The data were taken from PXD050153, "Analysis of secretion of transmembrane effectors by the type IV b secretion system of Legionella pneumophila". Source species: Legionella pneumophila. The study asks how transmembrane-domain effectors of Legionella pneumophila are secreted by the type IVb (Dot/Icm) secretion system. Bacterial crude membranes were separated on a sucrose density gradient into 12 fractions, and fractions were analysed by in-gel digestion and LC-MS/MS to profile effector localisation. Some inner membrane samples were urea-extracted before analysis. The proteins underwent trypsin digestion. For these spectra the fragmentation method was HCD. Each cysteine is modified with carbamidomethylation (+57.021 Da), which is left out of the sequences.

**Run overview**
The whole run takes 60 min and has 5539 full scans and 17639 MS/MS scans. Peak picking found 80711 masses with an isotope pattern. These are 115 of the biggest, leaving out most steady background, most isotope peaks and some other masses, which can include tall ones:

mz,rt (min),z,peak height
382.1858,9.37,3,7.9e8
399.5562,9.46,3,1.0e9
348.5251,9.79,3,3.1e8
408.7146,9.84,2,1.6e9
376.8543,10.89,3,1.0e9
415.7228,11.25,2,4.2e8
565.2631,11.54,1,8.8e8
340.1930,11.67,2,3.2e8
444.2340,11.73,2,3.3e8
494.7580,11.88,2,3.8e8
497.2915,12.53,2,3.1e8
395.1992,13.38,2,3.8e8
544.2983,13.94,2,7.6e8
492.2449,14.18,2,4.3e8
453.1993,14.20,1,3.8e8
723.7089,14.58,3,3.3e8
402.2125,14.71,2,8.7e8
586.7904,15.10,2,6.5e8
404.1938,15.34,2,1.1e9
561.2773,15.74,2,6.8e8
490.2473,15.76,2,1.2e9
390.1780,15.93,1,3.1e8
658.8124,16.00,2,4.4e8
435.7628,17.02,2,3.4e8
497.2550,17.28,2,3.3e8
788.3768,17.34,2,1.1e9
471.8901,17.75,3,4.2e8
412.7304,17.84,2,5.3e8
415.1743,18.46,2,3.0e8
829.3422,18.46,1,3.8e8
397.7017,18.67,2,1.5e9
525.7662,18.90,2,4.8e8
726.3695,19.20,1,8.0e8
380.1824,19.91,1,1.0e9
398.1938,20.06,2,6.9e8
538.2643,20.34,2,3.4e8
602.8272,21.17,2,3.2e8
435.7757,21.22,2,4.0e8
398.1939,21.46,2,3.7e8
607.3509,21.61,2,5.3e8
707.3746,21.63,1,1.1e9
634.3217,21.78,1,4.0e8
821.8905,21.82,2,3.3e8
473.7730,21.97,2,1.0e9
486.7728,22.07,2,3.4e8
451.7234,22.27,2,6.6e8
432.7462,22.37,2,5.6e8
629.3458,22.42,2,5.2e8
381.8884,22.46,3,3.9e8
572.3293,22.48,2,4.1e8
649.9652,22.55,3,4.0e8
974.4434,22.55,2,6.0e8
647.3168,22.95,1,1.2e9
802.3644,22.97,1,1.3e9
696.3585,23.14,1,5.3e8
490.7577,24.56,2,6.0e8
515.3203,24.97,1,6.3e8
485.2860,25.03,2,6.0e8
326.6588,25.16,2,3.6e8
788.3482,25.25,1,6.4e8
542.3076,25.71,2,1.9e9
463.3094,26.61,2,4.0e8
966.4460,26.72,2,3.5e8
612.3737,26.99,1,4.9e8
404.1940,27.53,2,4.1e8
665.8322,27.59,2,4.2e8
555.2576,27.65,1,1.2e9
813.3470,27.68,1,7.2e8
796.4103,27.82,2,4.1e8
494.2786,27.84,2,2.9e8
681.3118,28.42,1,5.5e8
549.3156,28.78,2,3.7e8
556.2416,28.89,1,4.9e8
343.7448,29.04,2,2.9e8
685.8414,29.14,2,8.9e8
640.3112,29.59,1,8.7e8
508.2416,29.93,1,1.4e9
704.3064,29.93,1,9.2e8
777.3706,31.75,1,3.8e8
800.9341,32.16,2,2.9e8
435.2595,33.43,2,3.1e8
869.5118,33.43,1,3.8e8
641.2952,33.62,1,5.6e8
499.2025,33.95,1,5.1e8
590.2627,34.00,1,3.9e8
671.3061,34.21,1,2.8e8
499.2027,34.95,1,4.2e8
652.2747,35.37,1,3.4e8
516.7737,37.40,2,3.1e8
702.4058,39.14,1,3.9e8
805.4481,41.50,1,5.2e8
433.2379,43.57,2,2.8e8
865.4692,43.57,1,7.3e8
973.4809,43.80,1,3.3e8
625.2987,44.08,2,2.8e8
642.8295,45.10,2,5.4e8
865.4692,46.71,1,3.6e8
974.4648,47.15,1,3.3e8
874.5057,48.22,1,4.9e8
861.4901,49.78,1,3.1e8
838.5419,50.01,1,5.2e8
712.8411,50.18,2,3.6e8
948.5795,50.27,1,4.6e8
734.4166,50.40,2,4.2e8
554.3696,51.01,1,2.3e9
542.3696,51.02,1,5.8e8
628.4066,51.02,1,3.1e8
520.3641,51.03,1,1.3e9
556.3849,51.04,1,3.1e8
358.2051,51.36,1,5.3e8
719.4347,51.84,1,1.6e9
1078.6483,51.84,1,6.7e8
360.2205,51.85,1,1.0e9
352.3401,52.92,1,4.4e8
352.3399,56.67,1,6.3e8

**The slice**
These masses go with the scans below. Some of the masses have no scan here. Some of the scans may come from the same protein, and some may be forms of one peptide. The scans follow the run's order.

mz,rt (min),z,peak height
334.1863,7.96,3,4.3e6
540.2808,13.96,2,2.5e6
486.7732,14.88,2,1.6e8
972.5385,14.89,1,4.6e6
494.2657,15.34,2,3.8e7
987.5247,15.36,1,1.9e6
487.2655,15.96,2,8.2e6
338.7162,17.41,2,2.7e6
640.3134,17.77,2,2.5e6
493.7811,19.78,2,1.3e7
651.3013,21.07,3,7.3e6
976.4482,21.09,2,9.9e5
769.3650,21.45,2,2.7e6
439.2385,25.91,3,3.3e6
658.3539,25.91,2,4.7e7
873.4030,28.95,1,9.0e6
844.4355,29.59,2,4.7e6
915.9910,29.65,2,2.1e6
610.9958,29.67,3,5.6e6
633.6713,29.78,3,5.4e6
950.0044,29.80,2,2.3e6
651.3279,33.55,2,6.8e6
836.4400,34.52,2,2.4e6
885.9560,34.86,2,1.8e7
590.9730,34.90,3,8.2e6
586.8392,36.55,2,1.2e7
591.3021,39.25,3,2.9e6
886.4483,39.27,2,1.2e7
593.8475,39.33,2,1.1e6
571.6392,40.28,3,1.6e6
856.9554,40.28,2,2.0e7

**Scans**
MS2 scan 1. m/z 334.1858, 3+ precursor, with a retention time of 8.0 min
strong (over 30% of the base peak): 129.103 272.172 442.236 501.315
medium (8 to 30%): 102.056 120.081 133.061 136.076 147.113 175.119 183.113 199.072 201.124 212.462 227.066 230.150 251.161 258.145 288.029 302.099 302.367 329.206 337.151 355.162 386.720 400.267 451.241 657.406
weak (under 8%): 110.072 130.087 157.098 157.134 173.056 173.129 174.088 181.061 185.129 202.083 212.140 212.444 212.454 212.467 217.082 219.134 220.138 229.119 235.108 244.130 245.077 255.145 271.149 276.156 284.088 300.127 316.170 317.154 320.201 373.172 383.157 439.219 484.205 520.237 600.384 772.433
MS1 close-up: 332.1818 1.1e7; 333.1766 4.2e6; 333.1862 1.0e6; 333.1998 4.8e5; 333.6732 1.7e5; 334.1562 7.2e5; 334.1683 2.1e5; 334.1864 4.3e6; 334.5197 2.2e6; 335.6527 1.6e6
Candidate sequences:
1) VEDGVTKPR [99%]
From: Transcription termination/antitermination protein NusG (nusG, A0A2S6F5I9)
Interpreted peaks: 175.119 is y1; 272.172 is y2; 400.267 is y3; 501.315 is y4; 251.161 is y4^2+; 600.384 is y5; 657.406 is y6; 329.206 is y6^2+; 772.433 is y7; 386.720 is y7^2+; 451.241 is y8^2+; 229.119 is b2; 255.145 is y2-17; 320.201 is y6-18^2+; 442.236 is y8-18^2+; 383.157 is b4-18; 201.124 is a2; 129.103 is int GV-28; 157.098 is int GV; 173.056 is int DG; 212.140 is int TK-18; 217.082 is int ED-28; 227.066 is int ED-18; 230.150 is int TK; 245.077 is int ED; 258.145 is int GVT; 284.088 is int EDG-18; 302.099 is int EDG; 373.172 is int DGVT; 102.056 is E immonium

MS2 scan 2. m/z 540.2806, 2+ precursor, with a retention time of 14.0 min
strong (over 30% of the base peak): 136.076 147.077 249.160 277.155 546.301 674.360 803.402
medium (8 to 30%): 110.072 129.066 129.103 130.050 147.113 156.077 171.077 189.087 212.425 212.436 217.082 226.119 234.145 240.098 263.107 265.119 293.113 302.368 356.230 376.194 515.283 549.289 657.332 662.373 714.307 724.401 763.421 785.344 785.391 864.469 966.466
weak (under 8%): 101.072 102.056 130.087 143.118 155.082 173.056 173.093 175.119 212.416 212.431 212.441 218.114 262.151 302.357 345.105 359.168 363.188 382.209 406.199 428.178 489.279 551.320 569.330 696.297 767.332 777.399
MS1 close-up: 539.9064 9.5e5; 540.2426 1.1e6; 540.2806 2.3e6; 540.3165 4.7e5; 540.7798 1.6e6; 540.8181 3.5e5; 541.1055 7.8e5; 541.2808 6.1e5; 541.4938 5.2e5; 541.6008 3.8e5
Candidate sequences:
1) LYEQGINSR [99%]
From: HlyD family efflux transporter periplasmic adaptor subunit (cvaA, A0A378K471)
Interpreted peaks: 175.119 is y1; 262.151 is y2; 376.194 is y3; 489.279 is y4; 546.301 is y5; 674.360 is y6; 803.402 is y7; 966.466 is y8; 277.155 is b2; 406.199 is b3; 359.168 is y3-17; 657.332 is y6-17; 785.391 is y7-18; 249.160 is a2; 265.119 is int YE-28; 293.113 is int YE; 101.072 is Q immonium; 102.056 is E immonium; 136.076 is Y immonium

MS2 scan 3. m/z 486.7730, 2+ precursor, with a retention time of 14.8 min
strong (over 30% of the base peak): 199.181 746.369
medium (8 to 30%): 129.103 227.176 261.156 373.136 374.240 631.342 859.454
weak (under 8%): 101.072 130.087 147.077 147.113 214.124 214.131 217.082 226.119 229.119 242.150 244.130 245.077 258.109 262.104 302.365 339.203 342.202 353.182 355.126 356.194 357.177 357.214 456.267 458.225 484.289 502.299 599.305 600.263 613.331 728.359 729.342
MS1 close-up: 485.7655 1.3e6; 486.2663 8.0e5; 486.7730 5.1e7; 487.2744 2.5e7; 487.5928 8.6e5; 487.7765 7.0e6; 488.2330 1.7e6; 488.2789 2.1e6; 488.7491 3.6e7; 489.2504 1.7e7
Candidate sequences:
1) IIDEQLNK [99%]
From: DotC (dotC, A0A128XJK1)
Interpreted peaks: 147.113 is y1; 261.156 is y2; 374.240 is y3; 502.299 is y4; 631.342 is y5; 746.369 is y6; 859.454 is y7; 227.176 is b2; 342.202 is b3; 599.305 is b5; 129.103 is y1-18; 130.087 is y1-17; 244.130 is y2-17; 357.214 is y3-17; 484.289 is y4-18; 613.331 is y5-18; 728.359 is y6-18; 729.342 is y6-17; 199.181 is a2; 217.082 is int DE-28; 229.119 is int ID; 242.150 is int QL; 245.077 is int DE; 258.109 is int EQ; 355.126 is int DEQ-18; 356.194 is int QLN; 373.136 is int DEQ; 101.072 is Q immonium

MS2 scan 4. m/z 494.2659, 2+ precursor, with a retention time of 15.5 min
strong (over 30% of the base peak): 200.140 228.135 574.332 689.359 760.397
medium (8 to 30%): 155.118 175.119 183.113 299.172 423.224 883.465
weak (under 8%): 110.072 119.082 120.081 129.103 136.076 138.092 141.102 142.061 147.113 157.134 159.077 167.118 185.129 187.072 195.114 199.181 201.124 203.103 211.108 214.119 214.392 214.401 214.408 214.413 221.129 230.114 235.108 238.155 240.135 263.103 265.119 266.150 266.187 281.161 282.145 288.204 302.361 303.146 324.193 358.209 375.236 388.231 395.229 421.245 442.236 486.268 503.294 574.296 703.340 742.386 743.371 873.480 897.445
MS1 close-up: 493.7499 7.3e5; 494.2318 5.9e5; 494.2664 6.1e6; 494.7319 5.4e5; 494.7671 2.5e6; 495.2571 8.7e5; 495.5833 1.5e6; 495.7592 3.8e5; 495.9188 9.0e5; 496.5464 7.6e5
Candidate sequences:
1) NLADAQSIR [99%]
From: DotC (dotC, A0A128XJK1)
Interpreted peaks: 175.119 is y1; 288.204 is y2; 375.236 is y3; 503.294 is y4; 574.332 is y5; 689.359 is y6; 760.397 is y7; 873.480 is y8; 228.135 is b2; 299.172 is b3; 358.209 is y3-17; 486.268 is y4-17; 742.386 is y7-18; 743.371 is y7-17; 211.108 is b2-17; 281.161 is b3-18; 282.145 is b3-17; 200.140 is a2; 157.134 is int LA-28; 159.077 is int AD-28; 183.113 is int SI-18; 185.129 is int LA; 187.072 is int AD; 201.124 is int SI

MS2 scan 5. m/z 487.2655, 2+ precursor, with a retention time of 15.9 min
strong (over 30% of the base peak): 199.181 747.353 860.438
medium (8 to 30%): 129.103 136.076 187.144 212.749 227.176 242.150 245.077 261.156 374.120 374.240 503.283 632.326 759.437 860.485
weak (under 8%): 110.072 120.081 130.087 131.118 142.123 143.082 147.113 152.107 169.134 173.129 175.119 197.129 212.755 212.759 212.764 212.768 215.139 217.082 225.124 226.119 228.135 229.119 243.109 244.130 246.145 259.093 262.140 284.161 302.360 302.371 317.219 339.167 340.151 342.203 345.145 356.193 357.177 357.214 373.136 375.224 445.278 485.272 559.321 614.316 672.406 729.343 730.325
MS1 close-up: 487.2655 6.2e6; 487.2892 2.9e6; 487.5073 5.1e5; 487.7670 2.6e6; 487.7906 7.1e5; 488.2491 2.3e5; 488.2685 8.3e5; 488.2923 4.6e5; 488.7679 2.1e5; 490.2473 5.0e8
Against scan 3, the neutral mass is about 0.98 Da heavier. The peaks in common include scan 3's b2, b3, y1, y2 and y3. Moved by the same mass: scan 3's y4 to 503.283, y5 to 632.326, y6 to 747.353, y7 to 860.438.
Candidate sequences:
1) IIDEQ(deam)LNK [95%]
From: DotC (dotC, A0A128XJK1)
Interpreted peaks: 147.113 is y1; 261.156 is y2; 374.240 is y3; 503.283 is y4; 632.326 is y5; 747.353 is y6; 860.438 is y7; 227.176 is b2; 342.203 is b3; 129.103 is y1-18; 130.087 is y1-17; 244.130 is y2-17; 357.214 is y3-17; 485.272 is y4-18; 614.316 is y5-18; 729.343 is y6-18; 730.325 is y6-17; 199.181 is a2; 217.082 is int DE-28; 228.135 is int LN; 229.119 is int ID; 245.077 is int DE; 259.093 is int EQ(deam); 357.177 is int Q(deam)LN; 374.120 is int DEQ(deam)

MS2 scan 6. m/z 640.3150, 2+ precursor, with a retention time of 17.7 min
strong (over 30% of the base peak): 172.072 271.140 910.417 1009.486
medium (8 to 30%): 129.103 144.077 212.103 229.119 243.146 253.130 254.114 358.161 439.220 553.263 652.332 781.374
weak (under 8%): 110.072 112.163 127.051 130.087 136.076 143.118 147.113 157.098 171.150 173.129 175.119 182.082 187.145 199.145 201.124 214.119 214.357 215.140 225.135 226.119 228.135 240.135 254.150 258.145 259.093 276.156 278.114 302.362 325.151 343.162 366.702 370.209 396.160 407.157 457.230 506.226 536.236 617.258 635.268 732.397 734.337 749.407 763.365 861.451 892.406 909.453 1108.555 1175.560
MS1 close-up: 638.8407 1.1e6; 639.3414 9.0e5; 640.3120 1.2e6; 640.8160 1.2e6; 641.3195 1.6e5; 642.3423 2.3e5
Candidate sequences:
1) NGVVEEVNYEK [99%]
From: Transcription termination/antitermination protein NusG (nusG, A0A2S6F5I9)
Interpreted peaks: 147.113 is y1; 276.156 is y2; 439.220 is y3; 553.263 is y4; 652.332 is y5; 781.374 is y6; 910.417 is y7; 1009.486 is y8; 1108.555 is y9; 172.072 is b2; 271.140 is b3; 370.209 is b4; 129.103 is y1-18; 130.087 is y1-17; 258.145 is y2-18; 536.236 is y4-17; 763.365 is y6-18; 892.406 is y7-18; 253.130 is b3-18; 254.114 is b3-17; 144.077 is a2; 243.146 is a3; 157.098 is int GV; 171.150 is int VV-28; 199.145 is int VV; 201.124 is int VE-28; 214.119 is int VN; 229.119 is int VE; 259.093 is int EE; 278.114 is int NY; 325.151 is int EVN-18; 343.162 is int EVN; 358.161 is int VEE; 407.157 is int NYE; 457.230 is int VVEE; 506.226 is int EVNY; 136.076 is Y immonium

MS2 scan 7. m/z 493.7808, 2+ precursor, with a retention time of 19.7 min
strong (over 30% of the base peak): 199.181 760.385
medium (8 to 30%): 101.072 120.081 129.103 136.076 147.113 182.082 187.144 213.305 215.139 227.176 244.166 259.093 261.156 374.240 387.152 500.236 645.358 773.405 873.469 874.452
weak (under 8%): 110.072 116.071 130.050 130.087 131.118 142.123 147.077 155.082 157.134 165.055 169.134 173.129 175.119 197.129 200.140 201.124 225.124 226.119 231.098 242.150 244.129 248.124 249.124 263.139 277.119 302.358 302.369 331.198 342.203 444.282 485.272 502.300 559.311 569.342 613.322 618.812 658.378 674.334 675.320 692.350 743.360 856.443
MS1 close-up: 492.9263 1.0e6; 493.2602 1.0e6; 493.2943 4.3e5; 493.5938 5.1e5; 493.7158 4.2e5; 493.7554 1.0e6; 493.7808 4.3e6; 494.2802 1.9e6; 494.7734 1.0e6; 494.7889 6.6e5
Against scan 3, the neutral mass is about 14.02 Da heavier. Recurring here: that scan's b2, b3, y1, y2, y3 and y4. Moved by the same mass: that scan's b5 to 613.322, y5 to 645.358, y6 to 760.385, y7 to 873.469.
Candidate sequences:
1) IIDE(me)QLNK [90%]
From: DotC (dotC, A0A128XJK1)
Interpreted peaks: 147.113 is y1; 261.156 is y2; 374.240 is y3; 502.300 is y4; 645.358 is y5; 760.385 is y6; 873.469 is y7; 227.176 is b2; 342.203 is b3; 613.322 is b5; 129.103 is y1-18; 130.087 is y1-17; 244.129 is y2-17; 743.360 is y6-17; 856.443 is y7-17; 199.181 is a2; 485.272 is precursor-17^2+; 231.098 is int DE(me)-28; 242.150 is int QL; 259.093 is int DE(me); 387.152 is int DE(me)Q; 500.236 is int IDE(me)Q; 101.072 is Q immonium

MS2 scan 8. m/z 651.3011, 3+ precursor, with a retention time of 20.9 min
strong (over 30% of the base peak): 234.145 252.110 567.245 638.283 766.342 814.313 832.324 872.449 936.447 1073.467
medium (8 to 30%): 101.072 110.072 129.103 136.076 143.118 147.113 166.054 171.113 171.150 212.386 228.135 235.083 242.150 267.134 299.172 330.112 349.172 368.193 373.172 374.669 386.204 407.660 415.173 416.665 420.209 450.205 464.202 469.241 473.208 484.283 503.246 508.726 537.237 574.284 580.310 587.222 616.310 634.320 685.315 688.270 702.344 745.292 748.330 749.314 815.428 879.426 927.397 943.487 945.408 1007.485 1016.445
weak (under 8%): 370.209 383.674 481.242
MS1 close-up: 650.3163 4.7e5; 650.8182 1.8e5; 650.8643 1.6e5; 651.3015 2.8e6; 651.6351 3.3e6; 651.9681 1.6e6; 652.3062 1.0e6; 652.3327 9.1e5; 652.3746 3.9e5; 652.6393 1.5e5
Candidate sequences:
1) NHYGDTGSLAGLQAM(ox)ADSK [99%]
From: DotC (dotC, A0A128XJK1)
Interpreted peaks: 147.113 is y1; 234.145 is y2; 349.172 is y3; 420.209 is y4; 567.245 is y5; 638.283 is y6; 766.342 is y7; 383.674 is y7^2+; 879.426 is y8; 936.447 is y9; 1007.485 is y10; 252.110 is b2; 415.173 is b3; 587.222 is b5; 688.270 is b6; 745.292 is b7; 832.324 is b8; 416.665 is b8^2+; 945.408 is b9; 473.208 is b9^2+; 1016.445 is b10; 508.726 is b10^2+; 1073.467 is b11; 537.237 is b11^2+; 129.103 is y1-18; 503.246 is y5-64; 574.284 is y6-64; 702.344 is y7-64; 748.330 is y7-18; 749.314 is y7-17; 374.669 is y7-18^2+; 815.428 is y8-64; 872.449 is y9-64; 943.487 is y10-64; 235.083 is b2-17; 814.313 is b8-18; 407.660 is b8-18^2+; 927.397 is b9-18; 464.202 is b9-18^2+; 143.118 is int GL-28; 171.113 is int GL; 242.150 is int LQ; 299.172 is int GLQ; 370.209 is int AGLQ; 101.072 is Q immonium; 110.072 is H immonium; 136.076 is Y immonium

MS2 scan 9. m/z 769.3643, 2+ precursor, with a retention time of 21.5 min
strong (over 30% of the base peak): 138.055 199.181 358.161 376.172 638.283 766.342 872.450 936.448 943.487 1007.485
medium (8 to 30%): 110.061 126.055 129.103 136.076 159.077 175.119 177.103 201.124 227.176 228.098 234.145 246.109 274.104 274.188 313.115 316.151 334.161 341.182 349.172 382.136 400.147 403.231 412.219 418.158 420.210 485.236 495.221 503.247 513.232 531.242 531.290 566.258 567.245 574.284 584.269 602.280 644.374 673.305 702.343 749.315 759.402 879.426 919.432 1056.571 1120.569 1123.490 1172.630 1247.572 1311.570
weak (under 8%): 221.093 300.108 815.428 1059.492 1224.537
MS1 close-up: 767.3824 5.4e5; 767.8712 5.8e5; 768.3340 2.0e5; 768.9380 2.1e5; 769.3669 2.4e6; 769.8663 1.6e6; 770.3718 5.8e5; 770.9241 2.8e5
Relative to scan 8, this peptide measures about 414.17 Da lighter. The peaks in common include that scan's y3, y4, y5, y6, y7, y8, y9 and y10. Moved by the same mass: scan 8's b6 to 274.104 (b3 here), b8 to 418.158 (b5 here), b9 to 531.242 (b6 here), b10 to 602.280 (b7 here).
Candidate sequences:
1) GDTGSLAGLQAM(ox)ADSK [99%]
From: DotC (dotC, A0A128XJK1)
Interpreted peaks: 234.145 is y2; 349.172 is y3; 420.210 is y4; 567.245 is y5; 638.283 is y6; 766.342 is y7; 879.426 is y8; 936.448 is y9; 1007.485 is y10; 1120.569 is y11; 274.104 is b3; 418.158 is b5; 531.242 is b6; 602.280 is b7; 129.103 is y1-18; 702.343 is y7-64; 749.315 is y7-17; 815.428 is y8-64; 872.450 is y9-64; 943.487 is y10-64; 1056.571 is y11-64; 313.115 is b4-18; 400.147 is b5-18; 513.232 is b6-18; 584.269 is b7-18; 246.109 is a3; 503.247 is a6; 574.284 is a7; 159.077 is int TG; 201.124 is int SL

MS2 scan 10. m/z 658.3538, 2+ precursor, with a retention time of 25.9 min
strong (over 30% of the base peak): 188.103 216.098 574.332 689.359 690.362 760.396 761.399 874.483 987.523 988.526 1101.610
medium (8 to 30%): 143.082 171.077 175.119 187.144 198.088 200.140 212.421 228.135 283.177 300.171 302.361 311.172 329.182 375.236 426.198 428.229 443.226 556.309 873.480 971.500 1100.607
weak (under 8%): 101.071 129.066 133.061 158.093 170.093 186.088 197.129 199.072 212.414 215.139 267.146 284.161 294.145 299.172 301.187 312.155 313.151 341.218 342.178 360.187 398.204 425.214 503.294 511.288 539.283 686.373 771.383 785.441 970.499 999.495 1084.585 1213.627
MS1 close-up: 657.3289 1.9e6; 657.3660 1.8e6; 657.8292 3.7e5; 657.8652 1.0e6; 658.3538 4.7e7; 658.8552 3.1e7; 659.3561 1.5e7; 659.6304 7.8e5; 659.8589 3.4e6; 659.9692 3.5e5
Compared with scan 4, the neutral mass is about 328.18 Da heavier. The peaks in common include scan 4's y1, y3, y4, y5, y6, y7 and y8. Moved by the same mass: scan 4's b2 to 556.309 (b5 here).
Candidate sequences:
1) NTLNLADAQSIR [99%]
From: DotC (dotC, A0A128XJK1)
Interpreted peaks: 175.119 is y1; 375.236 is y3; 503.294 is y4; 574.332 is y5; 689.359 is y6; 760.396 is y7; 873.480 is y8; 987.523 is y9; 1100.607 is y10; 216.098 is b2; 329.182 is b3; 443.226 is b4; 556.309 is b5; 158.093 is y1-17; 970.499 is y9-17; 198.088 is b2-18; 199.072 is b2-17; 311.172 is b3-18; 312.155 is b3-17; 425.214 is b4-18; 426.198 is b4-17; 539.283 is b5-17; 188.103 is a2; 301.187 is a3; 187.144 is int TL-28; 197.129 is int TL-18; 200.140 is int LN-28; 215.139 is int TL; 228.135 is int LN; 299.172 is int NLA; 341.218 is int LNL; 101.071 is Q immonium

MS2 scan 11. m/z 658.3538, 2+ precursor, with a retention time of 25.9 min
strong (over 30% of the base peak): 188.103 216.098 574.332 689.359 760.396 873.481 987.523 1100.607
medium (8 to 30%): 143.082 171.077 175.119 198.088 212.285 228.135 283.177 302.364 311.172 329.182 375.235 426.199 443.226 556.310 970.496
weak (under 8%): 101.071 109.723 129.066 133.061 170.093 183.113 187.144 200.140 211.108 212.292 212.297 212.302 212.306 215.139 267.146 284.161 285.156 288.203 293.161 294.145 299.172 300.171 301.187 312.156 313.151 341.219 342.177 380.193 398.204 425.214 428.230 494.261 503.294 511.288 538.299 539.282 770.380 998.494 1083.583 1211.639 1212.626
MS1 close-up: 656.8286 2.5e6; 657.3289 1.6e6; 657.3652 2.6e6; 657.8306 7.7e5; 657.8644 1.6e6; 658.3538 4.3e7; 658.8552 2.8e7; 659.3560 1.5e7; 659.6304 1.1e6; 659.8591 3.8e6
The same precursor as scan 10 and at about the same time. Recurring here: scan 10's y3, y4, y5, y6, y7, y8, y9 and y10.
Candidate sequences:
1) NTLNLADAQSIR [99%]
From: DotC (dotC, A0A128XJK1)
Interpreted peaks: 175.119 is y1; 288.203 is y2; 375.235 is y3; 503.294 is y4; 574.332 is y5; 689.359 is y6; 760.396 is y7; 873.481 is y8; 987.523 is y9; 494.261 is y9^2+; 1100.607 is y10; 216.098 is b2; 329.182 is b3; 443.226 is b4; 556.310 is b5; 970.496 is y9-17; 1083.583 is y10-17; 198.088 is b2-18; 311.172 is b3-18; 312.156 is b3-17; 425.214 is b4-18; 426.199 is b4-17; 538.299 is b5-18; 539.282 is b5-17; 188.103 is a2; 301.187 is a3; 187.144 is int TL-28; 200.140 is int LN-28; 215.139 is int TL; 228.135 is int LN; 299.172 is int NLA; 341.219 is int LNL; 101.071 is Q immonium

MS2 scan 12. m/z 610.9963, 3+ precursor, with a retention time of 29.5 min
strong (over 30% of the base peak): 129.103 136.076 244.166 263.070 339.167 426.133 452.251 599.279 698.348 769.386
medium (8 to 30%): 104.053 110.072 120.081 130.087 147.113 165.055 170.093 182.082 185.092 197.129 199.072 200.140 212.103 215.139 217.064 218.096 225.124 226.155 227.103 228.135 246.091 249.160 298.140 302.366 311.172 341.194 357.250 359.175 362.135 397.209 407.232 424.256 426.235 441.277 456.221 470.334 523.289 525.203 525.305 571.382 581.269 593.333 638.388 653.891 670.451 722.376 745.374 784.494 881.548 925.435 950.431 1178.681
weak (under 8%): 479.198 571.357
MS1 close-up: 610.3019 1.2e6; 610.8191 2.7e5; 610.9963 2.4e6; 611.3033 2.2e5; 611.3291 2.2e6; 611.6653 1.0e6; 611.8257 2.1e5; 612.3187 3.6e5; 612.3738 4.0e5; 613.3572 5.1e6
Candidate sequences:
1) M(ox)DYVKPEAPNVTLLPK [99%]
From: DotC (dotC, A0A128XJK1)
Interpreted peaks: 147.113 is y1; 244.166 is y2; 357.250 is y3; 470.334 is y4; 571.382 is y5; 670.451 is y6; 784.494 is y7; 881.548 is y8; 441.277 is y8^2+; 1178.681 is y11; 653.891 is y12^2+; 263.070 is b2; 426.133 is b3; 525.203 is b4; 950.431 is b8; 581.269 is b10^2+; 129.103 is y1-18; 130.087 is y1-17; 226.155 is y2-18; 199.072 is b2-64; 362.135 is b3-64; 298.140 is int PEA; 311.172 is int PNV; 426.235 is int KPEA; 525.305 is int PNVTL; 638.388 is int PNVTLL; 104.053 is M immonium; 136.076 is Y immonium

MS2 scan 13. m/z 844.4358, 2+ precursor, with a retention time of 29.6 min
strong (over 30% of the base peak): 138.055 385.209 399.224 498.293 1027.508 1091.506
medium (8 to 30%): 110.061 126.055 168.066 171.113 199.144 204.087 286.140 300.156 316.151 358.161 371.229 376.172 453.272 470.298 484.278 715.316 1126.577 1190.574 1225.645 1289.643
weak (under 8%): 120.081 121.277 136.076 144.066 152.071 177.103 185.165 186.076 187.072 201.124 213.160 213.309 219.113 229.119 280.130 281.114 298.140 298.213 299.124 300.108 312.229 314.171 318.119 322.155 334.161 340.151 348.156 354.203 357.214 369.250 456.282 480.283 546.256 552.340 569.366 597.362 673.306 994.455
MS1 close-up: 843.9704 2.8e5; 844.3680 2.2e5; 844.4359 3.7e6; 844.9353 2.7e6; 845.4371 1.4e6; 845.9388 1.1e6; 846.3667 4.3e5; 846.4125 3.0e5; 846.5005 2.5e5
Candidate sequences:
1) IGEVVVPSEEVVEM(ox)R [99%]
From: Transcription termination/antitermination protein NusG (nusG, A0A2S6F5I9)
Interpreted peaks: 322.155 is y2; 994.455 is y8; 1091.506 is y9; 546.256 is y9^2+; 1190.574 is y10; 1289.643 is y11; 171.113 is b2; 300.156 is b3; 399.224 is b4; 498.293 is b5; 597.362 is b6; 1027.508 is y9-64; 1126.577 is y10-64; 1225.645 is y11-64; 480.283 is b5-18; 371.229 is a4; 470.298 is a5; 569.366 is a6; 286.140 is int GEV; 298.213 is int VVV; 340.151 is int EEV-18; 358.161 is int EEV; 385.209 is int GEVV

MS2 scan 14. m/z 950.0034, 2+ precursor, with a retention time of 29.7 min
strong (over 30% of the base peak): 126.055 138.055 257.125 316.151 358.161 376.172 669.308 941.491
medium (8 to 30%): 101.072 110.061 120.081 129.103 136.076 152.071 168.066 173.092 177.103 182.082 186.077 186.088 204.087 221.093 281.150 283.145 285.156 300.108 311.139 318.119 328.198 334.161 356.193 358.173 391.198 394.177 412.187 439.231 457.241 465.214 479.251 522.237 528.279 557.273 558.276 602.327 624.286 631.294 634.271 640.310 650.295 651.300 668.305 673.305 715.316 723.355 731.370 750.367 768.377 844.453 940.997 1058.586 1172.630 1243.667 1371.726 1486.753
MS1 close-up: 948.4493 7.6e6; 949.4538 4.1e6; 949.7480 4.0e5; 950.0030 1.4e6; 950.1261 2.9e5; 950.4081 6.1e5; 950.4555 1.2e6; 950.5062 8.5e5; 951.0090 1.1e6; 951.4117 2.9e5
Candidate sequences:
1) KNGIDQANTILEENIAR [90%]
From: DotC (dotC, A0A128XJK1)
Interpreted peaks: 602.327 is y5; 731.370 is y6; 844.453 is y7; 1058.586 is y9; 1172.630 is y10; 1243.667 is y11; 1371.726 is y12; 1486.753 is y13; 528.279 is b5; 940.997 is precursor-18^2+; 941.491 is precursor-17^2+; 101.072 is Q immonium

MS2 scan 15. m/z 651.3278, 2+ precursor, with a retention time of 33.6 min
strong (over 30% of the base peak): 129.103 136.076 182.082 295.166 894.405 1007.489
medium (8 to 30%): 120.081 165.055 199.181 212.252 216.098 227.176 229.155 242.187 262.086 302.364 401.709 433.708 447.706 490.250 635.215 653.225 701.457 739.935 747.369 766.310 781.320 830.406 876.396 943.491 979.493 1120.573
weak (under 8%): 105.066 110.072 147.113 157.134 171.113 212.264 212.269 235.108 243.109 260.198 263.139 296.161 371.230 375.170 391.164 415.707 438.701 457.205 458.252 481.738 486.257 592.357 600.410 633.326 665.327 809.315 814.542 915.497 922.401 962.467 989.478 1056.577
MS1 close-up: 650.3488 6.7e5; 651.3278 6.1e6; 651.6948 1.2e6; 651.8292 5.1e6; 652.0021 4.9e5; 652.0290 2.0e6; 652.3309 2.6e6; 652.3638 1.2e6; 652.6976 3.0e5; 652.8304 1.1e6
Candidate sequences:
1) IKEDFGGM(ox)ILY [98%]
From: DotC (dotC, A0A128XJK1)
Interpreted peaks: 182.082 is y1; 295.166 is y2; 242.187 is b2; 371.230 is b3; 486.257 is b4; 633.326 is b5; 747.369 is b7; 894.405 is b8; 447.706 is b8^2+; 1007.489 is b9; 1120.573 is b10; 830.406 is b8-64; 876.396 is b8-18; 438.701 is b8-18^2+; 943.491 is b9-64; 989.478 is b9-18; 1056.577 is b10-64; 979.493 is a9; 199.181 is int IL-28; 227.176 is int IL; 262.086 is int GGM(ox); 375.170 is int GGM(ox)I; 120.081 is F immonium; 136.076 is Y immonium

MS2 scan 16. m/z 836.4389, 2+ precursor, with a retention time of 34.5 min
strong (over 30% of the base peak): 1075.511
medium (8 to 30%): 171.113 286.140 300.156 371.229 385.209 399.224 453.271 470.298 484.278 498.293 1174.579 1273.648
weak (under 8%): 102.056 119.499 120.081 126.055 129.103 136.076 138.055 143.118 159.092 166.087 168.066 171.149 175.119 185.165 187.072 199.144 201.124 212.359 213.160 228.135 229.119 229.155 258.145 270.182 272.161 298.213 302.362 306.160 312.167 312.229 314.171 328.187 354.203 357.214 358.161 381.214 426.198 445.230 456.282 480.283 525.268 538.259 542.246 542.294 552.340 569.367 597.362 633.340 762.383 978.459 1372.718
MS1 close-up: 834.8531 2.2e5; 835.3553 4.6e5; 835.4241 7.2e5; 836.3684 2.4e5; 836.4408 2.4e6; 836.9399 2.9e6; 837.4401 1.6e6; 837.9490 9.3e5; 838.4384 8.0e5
Compared with scan 13, the neutral mass is about 15.99 Da lighter. Shared peaks include that scan's b2, b3, b4, b5 and b6. Moved by the same mass, divided by the ion's charge: scan 13's y2 to 306.160, y8 to 978.459, y9 to 1075.511, y9^2+ to 538.259, y10 to 1174.579.
Candidate sequences:
1) IGEVVVPSEEVVEMR [99%]
From: Transcription termination/antitermination protein NusG (nusG, A0A2S6F5I9)
Interpreted peaks: 175.119 is y1; 306.160 is y2; 633.340 is y5; 762.383 is y6; 978.459 is y8; 1075.511 is y9; 538.259 is y9^2+; 1174.579 is y10; 1273.648 is y11; 1372.718 is y12; 171.113 is b2; 300.156 is b3; 399.224 is b4; 498.293 is b5; 597.362 is b6; 381.214 is b4-18; 480.283 is b5-18; 143.118 is a2; 272.161 is a3; 371.229 is a4; 470.298 is a5; 569.367 is a6; 171.149 is int VV-28; 187.072 is int GE; 199.144 is int VV; 201.124 is int EV-28; 229.119 is int EV; 286.140 is int GEV; 298.213 is int VVV; 328.187 is int EVV; 358.161 is int EEV; 385.209 is int GEVV; 542.246 is int PSEEV; 102.056 is E immonium

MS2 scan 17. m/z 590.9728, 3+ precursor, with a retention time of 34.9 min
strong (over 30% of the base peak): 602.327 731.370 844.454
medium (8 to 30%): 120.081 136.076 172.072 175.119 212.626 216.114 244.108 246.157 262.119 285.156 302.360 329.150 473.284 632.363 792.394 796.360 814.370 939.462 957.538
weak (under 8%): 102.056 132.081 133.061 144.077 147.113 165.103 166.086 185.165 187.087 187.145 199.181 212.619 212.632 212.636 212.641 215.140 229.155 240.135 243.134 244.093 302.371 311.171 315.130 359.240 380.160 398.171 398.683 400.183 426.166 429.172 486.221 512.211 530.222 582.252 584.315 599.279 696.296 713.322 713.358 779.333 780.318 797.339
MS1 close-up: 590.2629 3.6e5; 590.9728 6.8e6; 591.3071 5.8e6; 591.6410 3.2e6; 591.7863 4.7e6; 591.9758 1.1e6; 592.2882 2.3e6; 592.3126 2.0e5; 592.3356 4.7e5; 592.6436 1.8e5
Compared with scan 14, the neutral mass is about 128.10 Da lighter. Recurring here: scan 14's y5, y6 and y7. Moved by the same mass: scan 14's b5 to 400.183 (b4 here).
Candidate sequences:
1) NGIDQANTILEENIAR [99%]
From: DotC (dotC, A0A128XJK1)
Interpreted peaks: 175.119 is y1; 246.157 is y2; 359.240 is y3; 473.284 is y4; 602.327 is y5; 731.370 is y6; 844.454 is y7; 957.538 is y8; 172.072 is b2; 285.156 is b3; 400.183 is b4; 599.279 is b6; 713.322 is b7; 814.370 is b8; 584.315 is y5-18; 713.358 is y6-18; 582.252 is b6-17; 696.296 is b7-17; 796.360 is b8-18; 797.339 is b8-17; 144.077 is a2; 187.145 is int TI-28; 215.140 is int TI; 243.134 is int LE; 244.093 is int DQ; 315.130 is int DQA; 429.172 is int DQAN; 486.221 is int LEEN; 102.056 is E immonium

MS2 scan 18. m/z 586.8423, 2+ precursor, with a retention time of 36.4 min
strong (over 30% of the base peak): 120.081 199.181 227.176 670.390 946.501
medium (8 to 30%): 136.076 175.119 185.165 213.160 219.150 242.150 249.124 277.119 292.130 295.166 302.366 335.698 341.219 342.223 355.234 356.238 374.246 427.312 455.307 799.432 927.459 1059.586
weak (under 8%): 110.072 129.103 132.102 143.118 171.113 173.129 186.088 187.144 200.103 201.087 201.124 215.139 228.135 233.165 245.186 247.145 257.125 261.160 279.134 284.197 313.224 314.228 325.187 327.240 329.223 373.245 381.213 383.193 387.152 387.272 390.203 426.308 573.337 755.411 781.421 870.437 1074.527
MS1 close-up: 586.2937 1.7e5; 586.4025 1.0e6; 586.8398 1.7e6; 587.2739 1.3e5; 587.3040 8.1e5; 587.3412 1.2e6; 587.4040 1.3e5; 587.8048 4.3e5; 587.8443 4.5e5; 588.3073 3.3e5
Candidate sequences:
1) ILFEPGEVIR [90%]
From: Transcription termination/antitermination protein NusG (nusG, A0A2S6F5I9)
Interpreted peaks: 175.119 is y1; 387.272 is y3; 573.337 is y5; 670.390 is y6; 335.698 is y6^2+; 799.432 is y7; 946.501 is y8; 1059.586 is y9; 227.176 is b2; 374.246 is b3; 781.421 is y7-18; 356.238 is b3-18; 199.181 is a2; 185.165 is int VI-28; 213.160 is int VI; 233.165 is int LF-28; 249.124 is int FE-28; 261.160 is int LF; 277.119 is int FE; 383.193 is int PGEV; 390.203 is int LFE; 120.081 is F immonium

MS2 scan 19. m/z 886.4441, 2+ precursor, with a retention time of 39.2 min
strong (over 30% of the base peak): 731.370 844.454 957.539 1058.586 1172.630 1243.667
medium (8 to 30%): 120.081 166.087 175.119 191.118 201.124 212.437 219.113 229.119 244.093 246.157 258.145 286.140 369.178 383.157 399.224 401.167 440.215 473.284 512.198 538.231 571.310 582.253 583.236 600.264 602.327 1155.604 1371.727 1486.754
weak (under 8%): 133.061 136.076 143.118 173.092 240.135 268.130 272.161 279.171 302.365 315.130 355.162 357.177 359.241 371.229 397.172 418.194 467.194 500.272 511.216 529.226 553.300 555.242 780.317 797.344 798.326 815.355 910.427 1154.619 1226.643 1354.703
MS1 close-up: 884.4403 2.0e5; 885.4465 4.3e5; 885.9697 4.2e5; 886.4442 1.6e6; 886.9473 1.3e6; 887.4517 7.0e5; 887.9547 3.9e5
Compared with scan 17, the neutral mass is about 0.98 Da heavier. The peaks in common include scan 17's y1, y2, y3, y4, y5, y6, y7 and y8. Moved by the same mass: that scan's b3 to 286.140, b4 to 401.167, b6 to 600.264, b8 to 815.355.
Candidate sequences:
1) N(deam)GIDQANTILEENIAR [98%]
From: DotC (dotC, A0A128XJK1)
Interpreted peaks: 175.119 is y1; 246.157 is y2; 359.241 is y3; 473.284 is y4; 602.327 is y5; 731.370 is y6; 844.454 is y7; 957.539 is y8; 1058.586 is y9; 1172.630 is y10; 1243.667 is y11; 1371.727 is y12; 1486.754 is y13; 286.140 is b3; 401.167 is b4; 529.226 is b5; 600.264 is b6; 815.355 is b8; 1154.619 is y10-18; 1155.604 is y10-17; 1226.643 is y11-17; 1354.703 is y12-17; 268.130 is b3-18; 383.157 is b4-18; 511.216 is b5-18; 512.198 is b5-17; 582.253 is b6-18; 583.236 is b6-17; 797.344 is b8-18; 798.326 is b8-17; 910.427 is b9-18; 258.145 is a3; 201.124 is int ID-28; 229.119 is int ID; 244.093 is int DQ; 315.130 is int DQA; 357.177 is int IDQ

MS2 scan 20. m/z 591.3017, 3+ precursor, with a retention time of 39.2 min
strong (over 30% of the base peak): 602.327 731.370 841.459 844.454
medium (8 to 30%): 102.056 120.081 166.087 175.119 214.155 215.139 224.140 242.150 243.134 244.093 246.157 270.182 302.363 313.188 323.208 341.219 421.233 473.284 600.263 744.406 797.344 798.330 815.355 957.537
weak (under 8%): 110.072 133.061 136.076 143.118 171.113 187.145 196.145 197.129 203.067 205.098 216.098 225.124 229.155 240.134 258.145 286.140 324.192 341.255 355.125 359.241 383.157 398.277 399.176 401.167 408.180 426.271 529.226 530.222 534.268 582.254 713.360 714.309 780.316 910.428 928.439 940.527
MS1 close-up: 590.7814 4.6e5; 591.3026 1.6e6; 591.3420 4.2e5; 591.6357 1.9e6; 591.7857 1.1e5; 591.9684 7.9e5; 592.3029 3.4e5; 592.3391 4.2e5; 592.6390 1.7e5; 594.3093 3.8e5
Same neutral mass as scan 19, in a different charge state and at about the same time. Recurring here: that scan's y1, y2, y3, y4, y5, y6, y7 and y8.
Candidate sequences:
1) N(deam)GIDQANTILEENIAR [99%]
From: DotC (dotC, A0A128XJK1)
Interpreted peaks: 175.119 is y1; 246.157 is y2; 359.241 is y3; 473.284 is y4; 602.327 is y5; 731.370 is y6; 844.454 is y7; 957.537 is y8; 286.140 is b3; 401.167 is b4; 529.226 is b5; 600.263 is b6; 714.309 is b7; 815.355 is b8; 928.439 is b9; 713.360 is y6-18; 383.157 is b4-18; 582.254 is b6-18; 797.344 is b8-18; 798.330 is b8-17; 910.428 is b9-18; 258.145 is a3; 143.118 is int GI-28; 171.113 is int GI; 187.145 is int TI-28; 197.129 is int TI-18; 215.139 is int TI; 216.098 is int NT; 225.124 is int LE-18; 243.134 is int LE; 244.093 is int DQ; 102.056 is E immonium

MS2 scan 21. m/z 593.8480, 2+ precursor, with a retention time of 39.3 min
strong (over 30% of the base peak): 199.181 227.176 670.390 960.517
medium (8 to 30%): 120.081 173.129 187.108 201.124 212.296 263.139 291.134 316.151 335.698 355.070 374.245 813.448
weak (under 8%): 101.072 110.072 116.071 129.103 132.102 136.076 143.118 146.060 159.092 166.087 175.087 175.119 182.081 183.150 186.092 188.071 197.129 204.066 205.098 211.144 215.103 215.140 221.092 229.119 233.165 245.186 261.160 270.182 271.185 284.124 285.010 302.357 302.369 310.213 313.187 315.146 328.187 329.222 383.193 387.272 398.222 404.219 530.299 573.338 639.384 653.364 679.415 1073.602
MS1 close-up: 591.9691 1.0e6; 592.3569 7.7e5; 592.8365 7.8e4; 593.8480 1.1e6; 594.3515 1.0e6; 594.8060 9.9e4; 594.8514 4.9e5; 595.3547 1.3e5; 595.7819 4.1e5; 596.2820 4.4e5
Against scan 18, this peptide measures about 14.01 Da heavier. Shared peaks include that scan's b2, b3, y1, y3, y5, y6 and y6^2+. Moved by the same mass: scan 18's y7 to 813.448, y8 to 960.517, y9 to 1073.602.
Candidate sequences:
1) ILFE(me)PGEVIR [90%]
From: Transcription termination/antitermination protein NusG (nusG, A0A2S6F5I9)
Interpreted peaks: 175.119 is y1; 387.272 is y3; 573.338 is y5; 670.390 is y6; 335.698 is y6^2+; 813.448 is y7; 960.517 is y8; 1073.602 is y9; 227.176 is b2; 374.245 is b3; 398.222 is y7-18^2+; 653.364 is b6-18; 199.181 is a2; 201.124 is int EV-28; 229.119 is int EV; 233.165 is int LF-28; 261.160 is int LF; 263.139 is int FE(me)-28; 284.124 is int PGE; 291.134 is int FE(me); 383.193 is int PGEV; 404.219 is int LFE(me); 120.081 is F immonium

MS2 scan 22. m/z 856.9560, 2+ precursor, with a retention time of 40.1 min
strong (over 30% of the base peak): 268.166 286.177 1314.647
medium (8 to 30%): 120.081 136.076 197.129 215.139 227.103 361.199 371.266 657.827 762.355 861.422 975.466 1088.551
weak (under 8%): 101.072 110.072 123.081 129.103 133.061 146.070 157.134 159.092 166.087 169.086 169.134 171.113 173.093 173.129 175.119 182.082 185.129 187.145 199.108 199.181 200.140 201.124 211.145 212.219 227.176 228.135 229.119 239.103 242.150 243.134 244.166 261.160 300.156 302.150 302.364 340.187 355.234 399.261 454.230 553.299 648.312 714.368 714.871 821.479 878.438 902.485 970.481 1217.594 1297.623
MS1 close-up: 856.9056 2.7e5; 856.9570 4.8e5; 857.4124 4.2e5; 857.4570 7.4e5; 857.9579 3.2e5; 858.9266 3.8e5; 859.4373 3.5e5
Candidate sequences:
1) ITALPELNVNSAEWR [99%]
From: DotC (dotC, A0A128XJK1)
Interpreted peaks: 175.119 is y1; 361.199 is y2; 648.312 is y5; 762.355 is y6; 861.422 is y7; 975.466 is y8; 1088.551 is y9; 1217.594 is y10; 1314.647 is y11; 657.827 is y11^2+; 714.368 is y12^2+; 215.139 is b2; 286.177 is b3; 399.261 is b4; 1297.623 is y11-17; 197.129 is b2-18; 268.166 is b3-18; 187.145 is a2; 371.266 is a4; 157.134 is int AL-28; 173.093 is int TA; 185.129 is int AL; 199.108 is int PE-28; 200.140 is int LN-28; 211.145 is int LP; 227.103 is int PE; 228.135 is int LN; 243.134 is int EL; 340.187 is int LPE; 454.230 is int PELN; 553.299 is int PELNV; 159.092 is W immonium; 714.871 is y12^2+ 13C

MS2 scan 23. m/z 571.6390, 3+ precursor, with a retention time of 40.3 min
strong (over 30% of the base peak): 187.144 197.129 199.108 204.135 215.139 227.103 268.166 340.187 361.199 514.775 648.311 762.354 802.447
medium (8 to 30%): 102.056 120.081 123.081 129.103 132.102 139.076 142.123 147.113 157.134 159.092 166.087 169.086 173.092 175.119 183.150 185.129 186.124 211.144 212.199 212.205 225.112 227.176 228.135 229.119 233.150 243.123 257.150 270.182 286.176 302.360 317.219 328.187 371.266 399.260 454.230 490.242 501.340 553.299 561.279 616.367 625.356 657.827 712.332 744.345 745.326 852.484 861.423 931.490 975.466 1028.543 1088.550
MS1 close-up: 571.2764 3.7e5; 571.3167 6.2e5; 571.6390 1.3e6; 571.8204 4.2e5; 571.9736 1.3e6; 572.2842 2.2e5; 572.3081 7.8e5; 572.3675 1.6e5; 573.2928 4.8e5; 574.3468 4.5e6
Same neutral mass as scan 22, in a different charge state and at about the same time. Recurring here: scan 22's y1, y2, y5, y6, y7, y8, y9 and y11^2+.
Candidate sequences:
1) ITALPELNVNSAEWR [99%]
From: DotC (dotC, A0A128XJK1)
Interpreted peaks: 175.119 is y1; 361.199 is y2; 490.242 is y3; 561.279 is y4; 648.311 is y5; 762.354 is y6; 861.423 is y7; 975.466 is y8; 1088.550 is y9; 657.827 is y11^2+; 215.139 is b2; 286.176 is b3; 399.260 is b4; 625.356 is b6; 852.484 is b8; 744.345 is y6-18; 745.326 is y6-17; 197.129 is b2-18; 268.166 is b3-18; 187.144 is a2; 371.266 is a4; 157.134 is int AL-28; 173.092 is int TA; 185.129 is int AL; 199.108 is int PE-28; 227.103 is int PE; 228.135 is int LN; 454.230 is int PELN; 553.299 is int PELNV; 102.056 is E immonium; 159.092 is W immonium
Apparently also in the isolation window: LPEWDAIIGK (2+), giving 147.113 is y1; 204.135 is y2; 211.144 is b2; 317.219 is y3; 340.187 is b3; 501.340 is y5; 616.367 is y6; 712.332 is b6; 802.447 is y7; 931.490 is y8; 1028.543 is y9

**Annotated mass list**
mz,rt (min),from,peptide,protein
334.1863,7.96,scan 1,VEDGVTKPR,nusG
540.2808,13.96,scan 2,LYEQGINSR,cvaA
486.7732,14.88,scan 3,IIDEQLNK,dotC
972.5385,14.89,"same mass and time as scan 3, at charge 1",IIDEQLNK,dotC
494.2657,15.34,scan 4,NLADAQSIR,dotC
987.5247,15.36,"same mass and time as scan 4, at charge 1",NLADAQSIR,dotC
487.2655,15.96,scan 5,IIDEQ(deam)LNK,dotC
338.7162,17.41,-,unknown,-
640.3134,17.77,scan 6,NGVVEEVNYEK,nusG
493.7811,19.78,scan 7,IIDE(me)QLNK,dotC
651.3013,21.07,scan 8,NHYGDTGSLAGLQAM(ox)ADSK,dotC
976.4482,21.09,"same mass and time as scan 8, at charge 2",NHYGDTGSLAGLQAM(ox)ADSK,dotC
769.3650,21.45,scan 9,GDTGSLAGLQAM(ox)ADSK,dotC
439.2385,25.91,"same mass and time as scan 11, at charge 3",NTLNLADAQSIR,dotC
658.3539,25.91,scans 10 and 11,NTLNLADAQSIR,dotC
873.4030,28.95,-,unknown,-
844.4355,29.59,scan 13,IGEVVVPSEEVVEM(ox)R,nusG
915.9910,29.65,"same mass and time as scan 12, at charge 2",M(ox)DYVKPEAPNVTLLPK,dotC
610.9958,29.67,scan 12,M(ox)DYVKPEAPNVTLLPK,dotC
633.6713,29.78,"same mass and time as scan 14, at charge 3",KNGIDQANTILEENIAR,dotC
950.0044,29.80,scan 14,KNGIDQANTILEENIAR,dotC
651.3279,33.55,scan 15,IKEDFGGM(ox)ILY,dotC
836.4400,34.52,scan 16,IGEVVVPSEEVVEMR,nusG
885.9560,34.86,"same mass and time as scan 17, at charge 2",NGIDQANTILEENIAR,dotC
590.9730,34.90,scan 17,NGIDQANTILEENIAR,dotC
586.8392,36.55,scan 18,ILFEPGEVIR,nusG
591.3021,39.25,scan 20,N(deam)GIDQANTILEENIAR,dotC
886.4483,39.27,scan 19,N(deam)GIDQANTILEENIAR,dotC
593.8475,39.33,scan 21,ILFE(me)PGEVIR,nusG
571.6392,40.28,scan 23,ITALPELNVNSAEWR,dotC
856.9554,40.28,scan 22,ITALPELNVNSAEWR,dotC

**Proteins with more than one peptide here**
- Scans 1, 6, 13, 16, 18 and 21: 4 peptides of Transcription termination/antitermination protein NusG (nusG, A0A2S6F5I9). These scans cover residues 42-56, 118-126, 129-138 and 148-158 of its 184 residues.
- Scans 3, 4, 5, 7, 8, 9, 10, 11, 12, 14, 15, 17, 19, 20, 22 and 23: 10 peptides of DotC (dotC, A0A128XJK1). These scans cover residues 23-41, 78-85, 115-126, 153-168, 185-212 and 249-263 of its 303 residues.